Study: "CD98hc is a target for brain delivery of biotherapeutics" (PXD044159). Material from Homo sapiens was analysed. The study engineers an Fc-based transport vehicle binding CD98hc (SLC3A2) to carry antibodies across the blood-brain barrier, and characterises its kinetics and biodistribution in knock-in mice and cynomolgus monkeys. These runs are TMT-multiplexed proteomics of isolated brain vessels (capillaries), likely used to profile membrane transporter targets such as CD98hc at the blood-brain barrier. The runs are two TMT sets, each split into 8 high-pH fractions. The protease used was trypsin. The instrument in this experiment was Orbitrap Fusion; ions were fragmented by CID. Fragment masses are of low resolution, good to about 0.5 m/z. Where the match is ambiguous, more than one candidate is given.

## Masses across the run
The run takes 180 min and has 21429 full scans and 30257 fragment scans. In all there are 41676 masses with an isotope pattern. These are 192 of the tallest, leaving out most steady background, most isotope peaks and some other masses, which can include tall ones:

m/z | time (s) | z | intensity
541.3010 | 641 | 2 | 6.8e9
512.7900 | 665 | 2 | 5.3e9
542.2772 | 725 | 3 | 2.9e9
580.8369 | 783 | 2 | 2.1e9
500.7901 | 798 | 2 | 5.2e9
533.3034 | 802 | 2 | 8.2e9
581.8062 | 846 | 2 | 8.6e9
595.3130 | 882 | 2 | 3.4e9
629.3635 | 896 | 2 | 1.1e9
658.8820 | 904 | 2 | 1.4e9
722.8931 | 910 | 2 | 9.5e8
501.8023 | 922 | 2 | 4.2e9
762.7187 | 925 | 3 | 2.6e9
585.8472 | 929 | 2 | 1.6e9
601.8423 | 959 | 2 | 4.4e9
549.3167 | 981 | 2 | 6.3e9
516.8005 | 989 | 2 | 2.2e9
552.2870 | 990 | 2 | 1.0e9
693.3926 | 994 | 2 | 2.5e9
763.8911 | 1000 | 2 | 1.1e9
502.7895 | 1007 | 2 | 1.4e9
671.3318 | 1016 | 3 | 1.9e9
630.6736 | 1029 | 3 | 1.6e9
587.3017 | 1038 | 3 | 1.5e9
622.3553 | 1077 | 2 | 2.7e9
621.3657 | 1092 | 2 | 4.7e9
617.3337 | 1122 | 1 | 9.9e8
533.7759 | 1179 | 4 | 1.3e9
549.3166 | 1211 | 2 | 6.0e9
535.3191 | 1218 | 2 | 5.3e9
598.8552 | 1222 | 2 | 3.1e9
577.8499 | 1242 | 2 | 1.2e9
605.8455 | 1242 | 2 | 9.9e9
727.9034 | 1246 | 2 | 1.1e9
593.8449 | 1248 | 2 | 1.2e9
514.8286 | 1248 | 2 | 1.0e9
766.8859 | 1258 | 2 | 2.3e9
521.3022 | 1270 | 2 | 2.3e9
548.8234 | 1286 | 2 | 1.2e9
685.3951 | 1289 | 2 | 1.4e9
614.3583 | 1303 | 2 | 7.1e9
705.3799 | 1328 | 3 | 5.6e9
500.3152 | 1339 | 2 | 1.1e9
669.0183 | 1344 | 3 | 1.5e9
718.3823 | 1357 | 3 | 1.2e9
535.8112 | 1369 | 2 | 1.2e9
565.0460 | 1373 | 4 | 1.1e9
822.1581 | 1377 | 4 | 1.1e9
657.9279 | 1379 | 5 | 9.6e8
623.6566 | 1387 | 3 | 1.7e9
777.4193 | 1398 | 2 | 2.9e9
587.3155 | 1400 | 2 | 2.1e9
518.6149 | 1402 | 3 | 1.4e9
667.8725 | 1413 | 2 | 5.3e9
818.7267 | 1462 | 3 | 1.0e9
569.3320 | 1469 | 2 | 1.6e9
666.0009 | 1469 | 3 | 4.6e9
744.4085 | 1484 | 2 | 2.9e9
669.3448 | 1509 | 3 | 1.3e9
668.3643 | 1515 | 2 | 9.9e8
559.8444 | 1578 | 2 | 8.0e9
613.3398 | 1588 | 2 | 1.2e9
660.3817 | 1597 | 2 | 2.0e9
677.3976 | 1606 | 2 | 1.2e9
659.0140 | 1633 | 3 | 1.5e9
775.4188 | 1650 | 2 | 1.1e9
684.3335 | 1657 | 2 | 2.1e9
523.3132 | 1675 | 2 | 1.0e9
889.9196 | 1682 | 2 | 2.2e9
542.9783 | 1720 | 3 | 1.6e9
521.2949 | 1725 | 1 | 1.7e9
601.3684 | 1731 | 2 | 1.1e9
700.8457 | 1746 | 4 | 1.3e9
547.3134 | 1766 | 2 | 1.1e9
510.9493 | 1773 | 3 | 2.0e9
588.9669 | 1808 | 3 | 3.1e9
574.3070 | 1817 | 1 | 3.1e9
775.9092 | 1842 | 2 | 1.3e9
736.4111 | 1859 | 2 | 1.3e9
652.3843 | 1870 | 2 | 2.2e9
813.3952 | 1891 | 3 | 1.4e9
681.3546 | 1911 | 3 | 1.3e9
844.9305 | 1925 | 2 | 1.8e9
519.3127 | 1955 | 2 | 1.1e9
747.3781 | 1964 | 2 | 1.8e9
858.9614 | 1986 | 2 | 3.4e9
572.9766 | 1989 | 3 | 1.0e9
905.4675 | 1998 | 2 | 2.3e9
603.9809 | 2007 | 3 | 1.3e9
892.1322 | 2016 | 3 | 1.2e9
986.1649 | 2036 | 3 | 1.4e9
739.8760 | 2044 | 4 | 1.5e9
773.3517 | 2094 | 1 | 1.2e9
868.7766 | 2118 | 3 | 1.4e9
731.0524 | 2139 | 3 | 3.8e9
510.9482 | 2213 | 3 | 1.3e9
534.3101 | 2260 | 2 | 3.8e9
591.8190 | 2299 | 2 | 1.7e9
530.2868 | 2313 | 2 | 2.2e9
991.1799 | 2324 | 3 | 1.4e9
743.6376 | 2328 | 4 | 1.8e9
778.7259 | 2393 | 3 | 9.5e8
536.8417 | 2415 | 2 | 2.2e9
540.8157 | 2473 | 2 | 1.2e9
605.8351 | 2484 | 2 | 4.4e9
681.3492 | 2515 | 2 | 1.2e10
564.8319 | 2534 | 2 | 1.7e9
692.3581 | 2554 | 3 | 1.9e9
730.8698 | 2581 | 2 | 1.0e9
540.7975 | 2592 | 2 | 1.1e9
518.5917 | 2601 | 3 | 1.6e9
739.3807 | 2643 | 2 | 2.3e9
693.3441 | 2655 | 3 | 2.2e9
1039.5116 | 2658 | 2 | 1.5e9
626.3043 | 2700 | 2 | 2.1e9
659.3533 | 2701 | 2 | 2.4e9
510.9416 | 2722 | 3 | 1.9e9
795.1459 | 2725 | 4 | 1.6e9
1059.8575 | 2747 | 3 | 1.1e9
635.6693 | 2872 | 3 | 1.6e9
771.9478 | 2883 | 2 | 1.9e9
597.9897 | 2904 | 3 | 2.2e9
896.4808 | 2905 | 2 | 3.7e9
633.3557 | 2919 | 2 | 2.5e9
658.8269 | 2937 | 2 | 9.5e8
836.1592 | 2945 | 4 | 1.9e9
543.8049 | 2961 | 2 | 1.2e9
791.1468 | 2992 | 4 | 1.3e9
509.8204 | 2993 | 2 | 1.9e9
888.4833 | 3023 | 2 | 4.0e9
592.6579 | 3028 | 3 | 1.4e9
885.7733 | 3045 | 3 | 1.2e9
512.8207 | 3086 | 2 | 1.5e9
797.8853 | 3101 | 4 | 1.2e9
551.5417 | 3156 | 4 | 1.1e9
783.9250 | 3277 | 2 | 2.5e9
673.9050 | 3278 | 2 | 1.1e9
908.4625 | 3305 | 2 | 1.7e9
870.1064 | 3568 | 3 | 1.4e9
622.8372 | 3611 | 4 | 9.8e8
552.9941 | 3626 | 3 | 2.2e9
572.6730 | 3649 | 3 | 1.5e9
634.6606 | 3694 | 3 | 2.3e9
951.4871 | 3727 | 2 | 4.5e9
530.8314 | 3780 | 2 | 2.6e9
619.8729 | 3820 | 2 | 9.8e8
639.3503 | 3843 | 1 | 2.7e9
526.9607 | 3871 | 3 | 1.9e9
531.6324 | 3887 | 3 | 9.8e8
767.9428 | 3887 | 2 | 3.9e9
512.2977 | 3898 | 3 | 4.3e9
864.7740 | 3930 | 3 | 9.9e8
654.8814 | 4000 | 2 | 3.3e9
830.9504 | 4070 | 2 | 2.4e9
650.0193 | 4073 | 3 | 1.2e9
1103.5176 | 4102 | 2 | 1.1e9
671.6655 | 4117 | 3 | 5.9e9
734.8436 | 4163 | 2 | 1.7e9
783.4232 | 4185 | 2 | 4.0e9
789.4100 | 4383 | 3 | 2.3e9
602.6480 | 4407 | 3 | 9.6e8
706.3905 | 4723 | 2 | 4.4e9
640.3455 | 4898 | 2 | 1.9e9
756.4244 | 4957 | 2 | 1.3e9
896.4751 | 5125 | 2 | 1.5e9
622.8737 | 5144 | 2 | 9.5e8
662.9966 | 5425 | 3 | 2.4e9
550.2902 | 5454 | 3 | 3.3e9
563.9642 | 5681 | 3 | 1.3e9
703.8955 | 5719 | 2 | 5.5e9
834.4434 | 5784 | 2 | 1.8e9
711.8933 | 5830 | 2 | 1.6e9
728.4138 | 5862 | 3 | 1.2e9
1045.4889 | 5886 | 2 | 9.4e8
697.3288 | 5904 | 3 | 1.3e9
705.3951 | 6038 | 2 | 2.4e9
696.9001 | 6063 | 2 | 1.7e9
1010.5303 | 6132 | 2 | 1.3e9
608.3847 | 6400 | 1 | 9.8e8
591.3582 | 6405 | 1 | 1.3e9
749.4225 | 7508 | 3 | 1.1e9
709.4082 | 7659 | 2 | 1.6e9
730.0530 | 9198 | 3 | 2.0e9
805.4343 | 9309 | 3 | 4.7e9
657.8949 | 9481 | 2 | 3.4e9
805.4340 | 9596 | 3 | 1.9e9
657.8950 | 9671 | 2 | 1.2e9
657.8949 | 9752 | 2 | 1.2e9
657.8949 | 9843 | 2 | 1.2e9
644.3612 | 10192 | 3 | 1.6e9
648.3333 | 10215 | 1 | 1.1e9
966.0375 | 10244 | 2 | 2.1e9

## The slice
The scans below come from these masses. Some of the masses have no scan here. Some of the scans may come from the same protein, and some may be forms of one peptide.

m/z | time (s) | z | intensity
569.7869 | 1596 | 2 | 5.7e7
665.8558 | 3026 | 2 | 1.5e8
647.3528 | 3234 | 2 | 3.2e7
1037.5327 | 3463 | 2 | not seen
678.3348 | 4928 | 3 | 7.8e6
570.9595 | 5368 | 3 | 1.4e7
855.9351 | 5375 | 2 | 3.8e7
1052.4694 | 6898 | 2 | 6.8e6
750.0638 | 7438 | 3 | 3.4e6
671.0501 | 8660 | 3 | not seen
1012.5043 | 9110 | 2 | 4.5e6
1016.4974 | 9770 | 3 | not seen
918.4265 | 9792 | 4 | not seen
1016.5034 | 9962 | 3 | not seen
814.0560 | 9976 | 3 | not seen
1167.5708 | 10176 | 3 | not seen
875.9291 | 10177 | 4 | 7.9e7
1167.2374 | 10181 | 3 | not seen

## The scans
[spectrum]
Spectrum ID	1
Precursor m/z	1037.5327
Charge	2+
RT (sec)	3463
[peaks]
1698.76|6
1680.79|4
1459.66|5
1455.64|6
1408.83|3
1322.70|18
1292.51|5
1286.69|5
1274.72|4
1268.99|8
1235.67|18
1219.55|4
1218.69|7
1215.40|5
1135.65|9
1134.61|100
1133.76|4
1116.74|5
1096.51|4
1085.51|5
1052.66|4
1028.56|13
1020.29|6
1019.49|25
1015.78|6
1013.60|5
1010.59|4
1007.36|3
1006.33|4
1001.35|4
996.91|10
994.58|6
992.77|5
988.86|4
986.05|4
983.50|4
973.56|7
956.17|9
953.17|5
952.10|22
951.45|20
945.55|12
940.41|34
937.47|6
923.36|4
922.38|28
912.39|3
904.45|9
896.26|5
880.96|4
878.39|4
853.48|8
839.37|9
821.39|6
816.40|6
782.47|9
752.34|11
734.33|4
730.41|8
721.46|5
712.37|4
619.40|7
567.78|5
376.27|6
Assignments:
ion	m/z
y1	376.27
y4	619.40
y5	782.47
y6	853.48
y9	1134.61
y10	1235.67
y11	1322.70
y12	1459.66
y12++	730.41
y14++	816.40
y15++	880.96
y16++	937.47
b7	752.34
b8	839.37
b9	940.41
b13	1292.51
b14	1455.64
b17	1698.76
y10-NH3	1218.69
b7-H2O	734.33
b8-H2O	821.39
b9-H2O	922.38
b10-H2O	1019.49
b13-H2O	1274.72
b17-H2O	1680.79
a9	912.39
parent-H2O++	1028.56
b9-H2O M+1	923.36
b10-H2O M+1	1020.29
y9 M+1	1135.65
y10-NH3 M+1	1219.55
Proposed peptides:
#1 LSLEGDHSTPPSAYGSVK(+229.16) 99%
From: Annexin A2 (ANXA2, P07355) (or a close relative)

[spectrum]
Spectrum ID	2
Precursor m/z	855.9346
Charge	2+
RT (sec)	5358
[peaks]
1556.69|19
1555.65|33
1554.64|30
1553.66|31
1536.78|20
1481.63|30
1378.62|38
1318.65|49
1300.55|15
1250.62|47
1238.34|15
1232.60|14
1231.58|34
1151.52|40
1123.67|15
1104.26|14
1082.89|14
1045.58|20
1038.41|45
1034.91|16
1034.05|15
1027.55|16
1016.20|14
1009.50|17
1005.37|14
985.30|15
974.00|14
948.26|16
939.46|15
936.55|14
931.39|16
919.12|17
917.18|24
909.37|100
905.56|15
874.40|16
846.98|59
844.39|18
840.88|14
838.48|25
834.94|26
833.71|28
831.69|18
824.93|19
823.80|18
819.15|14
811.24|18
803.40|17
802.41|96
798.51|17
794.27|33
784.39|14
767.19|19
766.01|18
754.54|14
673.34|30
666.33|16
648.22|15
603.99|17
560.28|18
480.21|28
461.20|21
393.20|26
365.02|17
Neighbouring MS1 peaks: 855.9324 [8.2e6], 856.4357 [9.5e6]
Assignments:
ion	m/z
y4	461.20
y5	560.28
y6	673.34
y7	802.41
y9	1045.58
y10	1231.58
y11	1318.65
b1	393.20
b2	480.21
b3	666.33
b4	794.27
b5	909.37
b6	1038.41
b7	1151.52
b8	1250.62
b9	1378.62
b11	1536.78
y7-H2O	784.39
y11-H2O	1300.55
b3-H2O	648.22
parent-H2O++	846.98
y7 M+1	803.40
Proposed peptides:
#1 (+229.16)-YSWQDEIVQGTR 99%
From: Synemin (SYNM, O15061)

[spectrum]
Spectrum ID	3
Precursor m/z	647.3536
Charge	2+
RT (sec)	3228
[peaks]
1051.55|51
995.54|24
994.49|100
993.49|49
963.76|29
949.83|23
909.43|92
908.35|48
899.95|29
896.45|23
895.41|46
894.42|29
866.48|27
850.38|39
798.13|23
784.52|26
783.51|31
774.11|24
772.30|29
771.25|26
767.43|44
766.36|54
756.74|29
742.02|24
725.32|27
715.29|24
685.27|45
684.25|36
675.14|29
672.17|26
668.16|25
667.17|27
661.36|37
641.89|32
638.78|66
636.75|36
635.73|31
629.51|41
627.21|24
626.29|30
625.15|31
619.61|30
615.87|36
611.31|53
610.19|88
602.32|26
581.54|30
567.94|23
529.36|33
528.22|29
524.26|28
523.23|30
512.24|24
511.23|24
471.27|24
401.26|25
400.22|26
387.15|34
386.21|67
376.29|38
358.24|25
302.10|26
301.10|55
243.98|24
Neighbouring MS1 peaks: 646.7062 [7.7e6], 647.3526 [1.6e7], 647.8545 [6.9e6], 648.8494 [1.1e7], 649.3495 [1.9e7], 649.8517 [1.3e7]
Assignments:
ion	m/z
y1	376.29
y2	523.23
y3	610.19
y5	766.36
b5	528.22
b7	684.25
b8	771.25
b5-NH3	511.23
b7-NH3	667.17
y1-H2O or b3	358.24
Proposed peptides:
#1 NDQAVGVSFK(+229.16) 98%
From: Synemin (SYNM, O15061)

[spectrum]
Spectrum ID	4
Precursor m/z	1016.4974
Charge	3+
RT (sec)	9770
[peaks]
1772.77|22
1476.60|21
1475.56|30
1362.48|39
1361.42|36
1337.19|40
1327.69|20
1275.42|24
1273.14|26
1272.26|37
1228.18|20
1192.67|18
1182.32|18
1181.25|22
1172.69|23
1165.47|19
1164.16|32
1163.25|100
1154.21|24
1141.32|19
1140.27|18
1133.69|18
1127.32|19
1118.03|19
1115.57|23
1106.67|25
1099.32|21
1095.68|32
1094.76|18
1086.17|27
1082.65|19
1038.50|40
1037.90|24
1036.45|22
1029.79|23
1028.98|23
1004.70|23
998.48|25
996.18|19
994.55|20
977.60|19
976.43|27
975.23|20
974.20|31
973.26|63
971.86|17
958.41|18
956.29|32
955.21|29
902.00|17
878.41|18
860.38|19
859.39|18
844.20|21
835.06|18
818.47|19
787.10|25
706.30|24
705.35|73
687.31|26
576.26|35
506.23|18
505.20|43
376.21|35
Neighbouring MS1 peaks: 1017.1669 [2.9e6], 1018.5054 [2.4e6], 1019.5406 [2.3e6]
Assignments:
ion	m/z
y1	376.21
y2	505.20
y3	576.26
y4	705.35
y5	818.47
y7	976.43
y14++	844.20
y18++	1038.50
y21++	1181.25
b8	973.26
b10	1141.32
b12	1361.42
b13	1475.56
b16	1772.77
b19++	1036.45
b21++	1115.57
b24++	1272.26
y4-H2O	687.31
y7-H2O	958.41
y14-H2O++	835.06
y18-H2O++	1028.98
y19-H2O++	1086.17
b8-H2O	955.21
b8-NH3	956.29
b22-H2O++	1163.25
y13++ or b14++	787.10
y2 M+1	506.23
y4 M+1	706.30
b8 M+1	974.20
y7 M+1	977.60
b13 M+1	1476.60
Proposed peptides:
#1 SC(+57.02)FEYTANPAGYNPSISIVGTLEAEK(+229.16) 99%
From: Integrin alpha-6 (ITGA6, P23229)

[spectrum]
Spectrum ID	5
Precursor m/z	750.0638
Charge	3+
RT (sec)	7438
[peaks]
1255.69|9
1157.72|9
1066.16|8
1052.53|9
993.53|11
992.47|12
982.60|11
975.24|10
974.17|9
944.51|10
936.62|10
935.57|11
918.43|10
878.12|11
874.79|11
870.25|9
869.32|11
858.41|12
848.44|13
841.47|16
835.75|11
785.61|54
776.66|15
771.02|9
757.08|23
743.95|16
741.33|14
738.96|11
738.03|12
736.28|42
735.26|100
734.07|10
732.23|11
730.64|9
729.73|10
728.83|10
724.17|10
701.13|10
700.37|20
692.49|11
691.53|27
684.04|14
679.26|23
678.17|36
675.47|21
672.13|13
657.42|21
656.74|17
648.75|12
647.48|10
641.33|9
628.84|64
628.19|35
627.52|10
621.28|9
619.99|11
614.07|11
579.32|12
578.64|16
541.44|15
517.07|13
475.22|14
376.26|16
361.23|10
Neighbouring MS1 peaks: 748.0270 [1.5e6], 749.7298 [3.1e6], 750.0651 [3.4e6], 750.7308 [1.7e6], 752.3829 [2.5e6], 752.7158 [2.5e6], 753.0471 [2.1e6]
Assignments:
ion	m/z
y3	361.23
y6	678.17
y7	735.26
y8	848.44
y10	992.47
b4	641.33
b6	869.32
b10	1255.69
b10++	628.84
b11++	656.74
b12++	700.37
b13++	757.08
b14++	785.61
parent-H2O+++	743.95
y7 M+1	736.28
Proposed peptides:
#1 (+229.16)-LVAQLDTEGVGSLGPGYEGR selected as M+1 90%
From: Immunoglobulin superfamily member 8 (IGSF8, Q969P0)

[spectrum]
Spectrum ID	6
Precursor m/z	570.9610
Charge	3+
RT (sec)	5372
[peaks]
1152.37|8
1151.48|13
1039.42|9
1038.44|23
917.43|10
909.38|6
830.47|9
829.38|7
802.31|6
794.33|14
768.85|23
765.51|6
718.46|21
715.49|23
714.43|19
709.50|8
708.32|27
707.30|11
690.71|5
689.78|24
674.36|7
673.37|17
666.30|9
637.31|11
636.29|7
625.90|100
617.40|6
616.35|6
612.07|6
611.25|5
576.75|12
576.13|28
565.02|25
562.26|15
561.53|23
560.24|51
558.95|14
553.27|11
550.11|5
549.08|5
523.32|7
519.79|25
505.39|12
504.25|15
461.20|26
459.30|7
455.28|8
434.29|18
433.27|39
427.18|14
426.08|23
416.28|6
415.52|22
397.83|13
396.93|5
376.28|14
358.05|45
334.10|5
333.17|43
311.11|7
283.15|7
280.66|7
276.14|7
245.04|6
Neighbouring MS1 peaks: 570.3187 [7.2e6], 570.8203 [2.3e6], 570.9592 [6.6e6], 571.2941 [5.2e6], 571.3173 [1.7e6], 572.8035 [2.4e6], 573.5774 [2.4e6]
The same neutral mass as scan 2, in a different charge state and at about the same time. Shared peaks include scan 2's b4, b5, b6, b7, y4, y5, y6 and y7.
Assignments:
ion	m/z
y2	276.14
y3	333.17
y4	461.20
y5	560.24
y5++	280.66
y6	673.37
y7	802.31
y8	917.43
y8++	459.30
y9++	523.32
y10++	616.35
b3	666.30
b4	794.33
b4++	397.83
b5	909.38
b6	1038.44
b6++	519.79
b7	1151.48
b7++	576.13
b8++	625.90
b9++	689.78
b10++	718.46
b11++	768.85
parent-H2O+++	565.02
y6 M+1	674.36
b6 M+1	1039.42
b7 M+1	1152.37
Proposed peptides:
#1 (+229.16)-YSWQDEIVQGTR 99%
From: Synemin (SYNM, O15061)

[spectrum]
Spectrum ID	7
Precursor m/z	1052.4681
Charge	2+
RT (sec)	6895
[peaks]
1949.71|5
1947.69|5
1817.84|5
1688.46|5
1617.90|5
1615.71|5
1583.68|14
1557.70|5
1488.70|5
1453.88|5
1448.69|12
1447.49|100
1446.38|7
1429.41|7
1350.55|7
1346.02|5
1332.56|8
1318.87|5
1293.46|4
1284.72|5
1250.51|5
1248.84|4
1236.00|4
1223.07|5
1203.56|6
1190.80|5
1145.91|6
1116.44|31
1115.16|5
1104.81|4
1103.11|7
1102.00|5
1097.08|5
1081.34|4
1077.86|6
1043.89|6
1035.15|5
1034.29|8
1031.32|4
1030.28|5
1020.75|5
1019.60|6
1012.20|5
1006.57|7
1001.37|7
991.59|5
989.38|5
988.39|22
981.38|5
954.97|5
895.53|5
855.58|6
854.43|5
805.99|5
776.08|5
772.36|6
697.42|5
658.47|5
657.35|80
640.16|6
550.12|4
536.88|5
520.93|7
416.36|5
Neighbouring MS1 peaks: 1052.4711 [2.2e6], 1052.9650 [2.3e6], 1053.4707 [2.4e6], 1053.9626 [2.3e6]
Assignments:
ion	m/z
y6	657.35
y7	772.36
y9	988.39
y11	1250.51
y13	1557.70
y15	1817.84
b5	854.43
b6	1001.37
b7	1116.44
b8	1203.56
b9	1332.56
b10	1447.49
b12	1615.71
y6 M+1	658.47
y9 M+1	989.38
b10 M+1	1448.69
Proposed peptides:
#1 (+229.16)-GEMC(+57.02)FFDSEDPANSLR 99%
From: Integral membrane protein 2A (ITM2A, O43736)

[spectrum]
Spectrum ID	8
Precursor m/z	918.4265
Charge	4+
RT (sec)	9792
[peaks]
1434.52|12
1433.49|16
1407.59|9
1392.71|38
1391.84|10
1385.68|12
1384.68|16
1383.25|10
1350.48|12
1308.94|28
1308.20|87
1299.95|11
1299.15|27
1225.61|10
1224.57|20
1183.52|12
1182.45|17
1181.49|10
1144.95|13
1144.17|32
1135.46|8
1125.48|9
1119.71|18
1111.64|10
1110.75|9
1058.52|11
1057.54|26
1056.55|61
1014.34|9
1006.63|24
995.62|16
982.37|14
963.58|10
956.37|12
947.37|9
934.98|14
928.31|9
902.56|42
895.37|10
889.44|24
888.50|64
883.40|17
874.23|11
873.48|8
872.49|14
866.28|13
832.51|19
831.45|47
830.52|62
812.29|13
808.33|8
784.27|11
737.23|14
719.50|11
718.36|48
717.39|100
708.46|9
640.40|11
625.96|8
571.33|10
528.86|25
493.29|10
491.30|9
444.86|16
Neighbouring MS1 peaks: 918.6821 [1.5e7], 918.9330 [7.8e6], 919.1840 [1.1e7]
Assignments:
ion	m/z
y5	491.30
y7	737.23
y8	808.33
y9	895.37
y10	982.37
y12	1182.45
y13++	640.40
y15	1433.49
y15++	717.39
y17++	830.52
y19++	902.56
y20++	995.62
y23++	1144.17
y26++	1308.20
b3	571.33
b6	888.50
b8	1056.55
b10	1224.57
b11	1384.68
b17++	1006.63
b19++	1119.71
b6 M+1	889.44
b8 M+1	1057.54
y12 M+1	1183.52
b10 M+1	1225.61
b11 M+1	1385.68
y15 M+1	1434.52
Proposed peptides:
#1 (+229.16)-EVIFLGPAPAC(+57.02)PEAWGSPEPGPAESSADMDGSGR 99%
From: Synemin (SYNM, O15061)

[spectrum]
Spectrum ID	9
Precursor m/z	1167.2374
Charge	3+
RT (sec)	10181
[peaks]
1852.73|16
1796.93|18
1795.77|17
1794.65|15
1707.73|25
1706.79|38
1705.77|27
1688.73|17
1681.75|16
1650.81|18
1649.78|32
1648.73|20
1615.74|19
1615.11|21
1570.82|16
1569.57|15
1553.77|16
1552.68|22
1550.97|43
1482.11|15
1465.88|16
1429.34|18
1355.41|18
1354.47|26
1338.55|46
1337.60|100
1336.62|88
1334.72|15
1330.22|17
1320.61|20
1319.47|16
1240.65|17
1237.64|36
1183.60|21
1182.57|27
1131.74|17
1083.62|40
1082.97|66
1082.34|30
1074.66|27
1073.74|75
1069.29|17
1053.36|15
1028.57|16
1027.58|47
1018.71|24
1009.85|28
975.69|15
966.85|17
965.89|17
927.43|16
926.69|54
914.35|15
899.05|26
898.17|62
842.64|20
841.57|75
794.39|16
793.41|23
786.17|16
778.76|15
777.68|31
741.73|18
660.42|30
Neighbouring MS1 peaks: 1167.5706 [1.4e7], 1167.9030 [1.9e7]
Assignments:
ion	m/z
y8	914.35
y9	1027.58
y12	1336.62
y15	1648.73
y16	1705.77
y24++	1354.47
b5	793.41
b7	1053.36
b8	1182.57
b11++	777.68
b12	1681.75
b12++	841.57
b13++	898.17
b14++	926.69
b16++	1018.71
b17++	1082.97
b27++	1615.11
b17-H2O++	1073.74
b9++ or b4-H2O	660.42
b9 or y12-NH3	1319.47
y9 M+1	1028.57
b8 M+1	1183.60
Proposed peptides:
#1 (+229.16)-DYLGDFIEHYAQLGPSQPPDLAQAQDEPR 99%
From: Transcriptional activator protein Pur-alpha (PURA, Q00577)

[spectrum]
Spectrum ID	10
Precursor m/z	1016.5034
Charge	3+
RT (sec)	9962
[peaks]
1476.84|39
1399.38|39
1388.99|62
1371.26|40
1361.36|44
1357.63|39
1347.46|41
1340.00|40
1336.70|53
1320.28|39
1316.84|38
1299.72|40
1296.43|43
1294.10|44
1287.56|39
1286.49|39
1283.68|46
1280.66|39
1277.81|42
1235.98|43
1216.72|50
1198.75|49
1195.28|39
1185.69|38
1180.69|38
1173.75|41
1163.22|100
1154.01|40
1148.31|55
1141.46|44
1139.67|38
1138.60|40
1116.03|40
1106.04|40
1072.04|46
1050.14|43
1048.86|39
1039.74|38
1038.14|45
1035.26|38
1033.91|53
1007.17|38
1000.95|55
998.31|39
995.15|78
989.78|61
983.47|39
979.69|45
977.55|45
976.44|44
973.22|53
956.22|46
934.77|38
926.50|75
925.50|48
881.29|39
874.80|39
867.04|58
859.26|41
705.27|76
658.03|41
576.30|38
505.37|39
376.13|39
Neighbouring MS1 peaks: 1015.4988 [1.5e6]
The same precursor as scan 4, but 3 min later. Recurring here: that scan's b10, b12, y1, y2, y3, y4, y7 and y18++.
Assignments:
ion	m/z
y1	376.13
y2	505.37
y3	576.30
y4	705.27
y7	976.44
y15++	925.50
y17++	989.78
y18++	1038.14
b7	859.26
b8	973.22
b10	1141.46
b12	1361.36
b25++	1336.70
Proposed peptides:
#1 SC(+57.02)FEYTANPAGYNPSISIVGTLEAEK(+229.16) 99%
From: Integrin alpha-6 (ITGA6, P23229)

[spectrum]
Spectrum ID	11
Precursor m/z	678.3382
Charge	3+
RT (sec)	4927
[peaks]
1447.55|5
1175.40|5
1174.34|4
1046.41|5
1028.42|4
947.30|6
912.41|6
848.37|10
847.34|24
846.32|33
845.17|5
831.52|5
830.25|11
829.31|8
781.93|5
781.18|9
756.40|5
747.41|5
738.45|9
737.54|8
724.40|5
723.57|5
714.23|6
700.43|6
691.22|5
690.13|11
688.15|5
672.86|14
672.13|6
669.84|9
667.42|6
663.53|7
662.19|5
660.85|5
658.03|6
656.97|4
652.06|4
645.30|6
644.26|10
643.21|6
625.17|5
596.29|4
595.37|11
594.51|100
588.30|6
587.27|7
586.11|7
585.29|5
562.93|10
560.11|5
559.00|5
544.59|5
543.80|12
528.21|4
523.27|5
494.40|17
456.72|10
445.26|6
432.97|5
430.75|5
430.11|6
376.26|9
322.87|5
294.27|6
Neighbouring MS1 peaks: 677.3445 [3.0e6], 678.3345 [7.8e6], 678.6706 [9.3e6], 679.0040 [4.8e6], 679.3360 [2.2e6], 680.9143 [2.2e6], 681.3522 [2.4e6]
Assignments:
ion	m/z
y1	376.26
y4	587.27
y4++	294.27
y5	644.26
y8++	494.40
y9++	543.80
y10++	594.51
y13++	737.54
b4	559.00
b5	690.13
b7	846.32
b8	947.30
b9	1046.41
b10	1174.34
b9-H2O	1028.42
b16++ or b7-NH3	829.31
b5 M+1	691.22
Proposed peptides:
#1 EDQWMGVTVQSQGPGGK(+229.16) 99%
From: Integrin alpha-6 (ITGA6, P23229)

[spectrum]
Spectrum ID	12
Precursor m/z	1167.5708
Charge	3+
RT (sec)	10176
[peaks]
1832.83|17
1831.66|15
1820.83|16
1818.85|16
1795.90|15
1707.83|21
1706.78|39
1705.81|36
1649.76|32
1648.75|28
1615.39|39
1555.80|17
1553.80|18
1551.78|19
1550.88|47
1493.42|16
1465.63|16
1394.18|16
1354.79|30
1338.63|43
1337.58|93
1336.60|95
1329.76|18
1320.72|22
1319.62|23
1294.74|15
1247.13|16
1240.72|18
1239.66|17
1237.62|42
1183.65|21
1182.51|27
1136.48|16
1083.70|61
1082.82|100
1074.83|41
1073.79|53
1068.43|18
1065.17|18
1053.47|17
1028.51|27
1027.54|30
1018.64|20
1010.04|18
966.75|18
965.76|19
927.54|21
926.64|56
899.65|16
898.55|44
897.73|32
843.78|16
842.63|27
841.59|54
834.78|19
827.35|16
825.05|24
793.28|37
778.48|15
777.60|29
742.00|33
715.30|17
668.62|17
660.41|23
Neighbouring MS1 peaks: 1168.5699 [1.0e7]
Against scan 9, the neutral mass is about 1.00 Da heavier. Recurring here: that scan's b13++, b14++, b27++, y9, y12, y15, y16 and y24++.
Assignments:
ion	m/z
y6	715.30
y9	1027.54
y11	1239.66
y12	1336.60
y15	1648.75
y15++	825.05
y16	1705.81
y17	1818.85
y24++	1354.79
b5	793.28
b7	1053.47
b8	1182.51
b9	1319.62
b10++	742.00
b11	1553.80
b11++	777.60
b13	1795.90
b13++	898.55
b14++	926.64
b20++	1237.62
b22++	1329.76
b25++	1493.42
b26++	1550.88
b27++	1615.39
b9++ or b4-H2O	660.41
y19++ or b16-H2O++	1010.04
b8 M+1	1183.65
b9 M+1	1320.72
y12 M+1	1337.58
y15 M+1	1649.76
y16 M+1	1706.78
Proposed peptides:
#1 (+229.16)-DYLGDFIEHYAQ(+0.98)LGPSQPPDLAQAQDEPR 65%
#2 (+229.16)-DYLGDFIEHYAQLGPSQ(+0.98)PPDLAQAQDEPR 10%
#3 (+229.16)-DYLGDFIEHYAQLGPSQPPDLAQAQDEPR selected as M+1 10%
From: Transcriptional activator protein Pur-alpha (PURA, Q00577)

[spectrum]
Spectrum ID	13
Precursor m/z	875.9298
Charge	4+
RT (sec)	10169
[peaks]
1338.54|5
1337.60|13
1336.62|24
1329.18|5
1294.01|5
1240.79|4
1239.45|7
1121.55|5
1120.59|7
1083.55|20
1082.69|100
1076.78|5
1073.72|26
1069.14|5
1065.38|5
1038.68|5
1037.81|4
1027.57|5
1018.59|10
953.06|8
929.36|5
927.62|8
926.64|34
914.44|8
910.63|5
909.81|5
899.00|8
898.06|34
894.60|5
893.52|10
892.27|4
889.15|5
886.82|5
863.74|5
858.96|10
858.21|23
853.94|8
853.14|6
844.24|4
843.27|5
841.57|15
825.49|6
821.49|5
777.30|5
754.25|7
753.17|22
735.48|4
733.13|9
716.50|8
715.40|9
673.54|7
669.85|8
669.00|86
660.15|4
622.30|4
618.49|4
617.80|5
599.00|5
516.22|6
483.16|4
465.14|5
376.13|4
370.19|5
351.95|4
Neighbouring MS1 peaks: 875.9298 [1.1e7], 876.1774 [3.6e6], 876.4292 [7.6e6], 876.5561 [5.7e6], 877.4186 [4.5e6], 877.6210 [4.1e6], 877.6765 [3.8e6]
Assignments:
ion	m/z
y4	516.22
y6	715.40
y7	843.27
y8	914.44
y9	1027.57
y12	1336.62
y12++	669.00
b12++	841.57
b13++	898.06
b14++	926.64
b16++	1018.59
b17++	1082.69
b22++	1329.18
b17-H2O++	1073.72
y13++ or b10-H2O++	733.13
y12 M+1	1337.60
Proposed peptides:
#1 (+229.16)-DYLGDFIEHYAQLGPSQPPDLAQAQDEPR selected as M+1 90%
From: Transcriptional activator protein Pur-alpha (PURA, Q00577)

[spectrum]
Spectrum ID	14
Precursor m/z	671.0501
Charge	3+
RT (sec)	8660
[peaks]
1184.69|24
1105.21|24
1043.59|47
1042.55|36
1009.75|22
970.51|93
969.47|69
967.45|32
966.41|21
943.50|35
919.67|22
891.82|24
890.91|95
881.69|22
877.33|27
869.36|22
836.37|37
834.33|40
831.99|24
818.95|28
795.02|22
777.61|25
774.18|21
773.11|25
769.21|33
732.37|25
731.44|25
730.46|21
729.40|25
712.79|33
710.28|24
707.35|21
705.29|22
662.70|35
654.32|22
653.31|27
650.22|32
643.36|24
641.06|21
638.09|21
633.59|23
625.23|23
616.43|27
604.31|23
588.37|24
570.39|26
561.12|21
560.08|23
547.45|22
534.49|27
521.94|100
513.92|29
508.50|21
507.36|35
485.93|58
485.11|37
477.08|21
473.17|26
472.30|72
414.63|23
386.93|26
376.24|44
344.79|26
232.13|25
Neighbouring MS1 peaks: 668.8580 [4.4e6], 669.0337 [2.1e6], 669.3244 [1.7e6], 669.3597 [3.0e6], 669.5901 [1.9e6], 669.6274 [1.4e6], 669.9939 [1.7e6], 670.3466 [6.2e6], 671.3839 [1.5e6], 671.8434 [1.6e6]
Assignments:
ion	m/z
y2	232.13
y9	969.47
y9++	485.11
b4	616.43
b5	729.40
b6++	414.63
b7	943.50
b7++	472.30
b8	1042.55
b8++	521.94
b12++	712.79
b13++	777.61
b14++	834.33
b15++	890.91
b15-H2O++	881.69
a4	588.37
Proposed peptides:
#1 (+229.16)-R(+0.98)TGAIVDVPVGEELLGR 90%
From: ATP synthase F(1) complex subunit alpha, mitochondrial (ATP5F1A, P25705)

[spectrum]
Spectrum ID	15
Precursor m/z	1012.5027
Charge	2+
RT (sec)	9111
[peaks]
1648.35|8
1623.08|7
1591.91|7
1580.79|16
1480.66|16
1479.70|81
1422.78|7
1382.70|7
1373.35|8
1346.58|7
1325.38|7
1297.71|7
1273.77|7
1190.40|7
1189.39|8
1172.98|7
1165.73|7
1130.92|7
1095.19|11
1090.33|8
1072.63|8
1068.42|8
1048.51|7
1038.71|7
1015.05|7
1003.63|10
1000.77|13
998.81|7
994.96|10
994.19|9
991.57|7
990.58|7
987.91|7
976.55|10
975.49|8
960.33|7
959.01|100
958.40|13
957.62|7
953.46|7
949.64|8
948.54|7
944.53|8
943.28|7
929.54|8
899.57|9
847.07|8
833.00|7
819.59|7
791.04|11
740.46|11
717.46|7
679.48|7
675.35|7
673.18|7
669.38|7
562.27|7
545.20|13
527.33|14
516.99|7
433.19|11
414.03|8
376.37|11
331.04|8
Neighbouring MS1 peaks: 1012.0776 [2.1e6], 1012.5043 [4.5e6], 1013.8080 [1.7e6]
Assignments:
ion	m/z
y1	376.37
y2	433.19
y3	562.27
y4	675.35
y6	948.54
y10	1382.70
y11	1479.70
y11++	740.46
y12	1580.79
y12++	791.04
b3	331.04
b5	545.20
b9	929.54
b11	1189.39
b5-H2O	527.33
a10	1048.51
parent-H2O++	1003.63
b11 M+1	1190.40
y11 M+1	1480.66
Proposed peptides:
#1 C(+57.02)GILTPGDDFLC(+57.02)LEGK(+229.16) 99%
From: Plasma membrane calcium-transporting ATPase 4 (ATP2B4, P23634)

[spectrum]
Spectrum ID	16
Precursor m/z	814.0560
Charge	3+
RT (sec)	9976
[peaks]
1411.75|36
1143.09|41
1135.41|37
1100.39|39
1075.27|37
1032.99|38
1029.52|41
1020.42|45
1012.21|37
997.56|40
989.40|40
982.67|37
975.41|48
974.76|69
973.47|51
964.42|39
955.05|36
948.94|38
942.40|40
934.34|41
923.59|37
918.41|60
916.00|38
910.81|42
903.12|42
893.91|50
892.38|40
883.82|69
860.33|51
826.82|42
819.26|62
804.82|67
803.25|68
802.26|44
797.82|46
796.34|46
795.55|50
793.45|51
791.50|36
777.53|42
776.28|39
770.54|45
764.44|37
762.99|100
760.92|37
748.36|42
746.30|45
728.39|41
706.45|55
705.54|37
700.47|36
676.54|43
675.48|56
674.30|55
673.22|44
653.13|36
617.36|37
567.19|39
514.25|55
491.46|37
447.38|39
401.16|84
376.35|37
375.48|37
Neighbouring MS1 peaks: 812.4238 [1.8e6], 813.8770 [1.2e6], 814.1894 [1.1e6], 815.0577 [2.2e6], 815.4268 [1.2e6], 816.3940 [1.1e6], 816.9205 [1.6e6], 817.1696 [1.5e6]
Assignments:
ion	m/z
y3	401.16
y4	514.25
y5	674.30
y6	803.25
y8	1029.52
b5	860.33
b6	973.47
b9++	706.45
b10++	762.99
b11++	819.26
b12++	883.82
b13++	964.42
b14++	1020.42
Proposed peptides:
#1 (+229.16)-NDQLC(+57.02)LC(+57.02)YDLLEC(+57.02)LPER 99%
From: NBAS subunit of NRZ tethering complex (NBAS, A2RRP1)

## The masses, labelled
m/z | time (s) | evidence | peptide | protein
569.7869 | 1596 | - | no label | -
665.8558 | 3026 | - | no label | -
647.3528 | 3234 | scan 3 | NDQAVGVSFK(+229.16) | SYNM
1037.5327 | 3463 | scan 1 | LSLEGDHSTPPSAYGSVK(+229.16) | ANXA2 (or a close relative)
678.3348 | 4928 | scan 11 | EDQWMGVTVQSQGPGGK(+229.16) | ITGA6
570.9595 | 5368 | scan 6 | (+229.16)-YSWQDEIVQGTR | SYNM
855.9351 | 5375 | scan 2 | (+229.16)-YSWQDEIVQGTR | SYNM
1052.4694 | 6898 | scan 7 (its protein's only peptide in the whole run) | (+229.16)-GEMC(+57.02)FFDSEDPANSLR | ITM2A (rests on one peptide)
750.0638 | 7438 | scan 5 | (+229.16)-LVAQLDTEGVGSLGPGYEGR selected as M+1 | IGSF8
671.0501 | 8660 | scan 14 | (+229.16)-R(+0.98)TGAIVDVPVGEELLGR | ATP5F1A
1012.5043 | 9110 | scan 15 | C(+57.02)GILTPGDDFLC(+57.02)LEGK(+229.16) | ATP2B4
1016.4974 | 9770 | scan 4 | SC(+57.02)FEYTANPAGYNPSISIVGTLEAEK(+229.16) | ITGA6
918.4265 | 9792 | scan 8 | (+229.16)-EVIFLGPAPAC(+57.02)PEAWGSPEPGPAESSADMDGSGR | SYNM
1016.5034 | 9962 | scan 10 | SC(+57.02)FEYTANPAGYNPSISIVGTLEAEK(+229.16) | ITGA6
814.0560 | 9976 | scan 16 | (+229.16)-NDQLC(+57.02)LC(+57.02)YDLLEC(+57.02)LPER | NBAS
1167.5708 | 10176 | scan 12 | (+229.16)-DYLGDFIEHYAQ(+0.98)LGPSQPPDLAQAQDEPR (modification uncertain) | PURA
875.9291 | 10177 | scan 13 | (+229.16)-DYLGDFIEHYAQLGPSQPPDLAQAQDEPR selected as M+1 | PURA
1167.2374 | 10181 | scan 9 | (+229.16)-DYLGDFIEHYAQLGPSQPPDLAQAQDEPR | PURA

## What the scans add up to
- Scans 2, 3, 6 and 8: 3 peptides of Synemin (SYNM, O15061). These scans cover residues 863-874, 1186-1219 and 1497-1506 of its 1565 residues.
- Scans 4, 10 and 11: 2 peptides of Integrin alpha-6 (ITGA6, P23229). These scans cover residues 111-127 and 540-565 of its 1130 residues.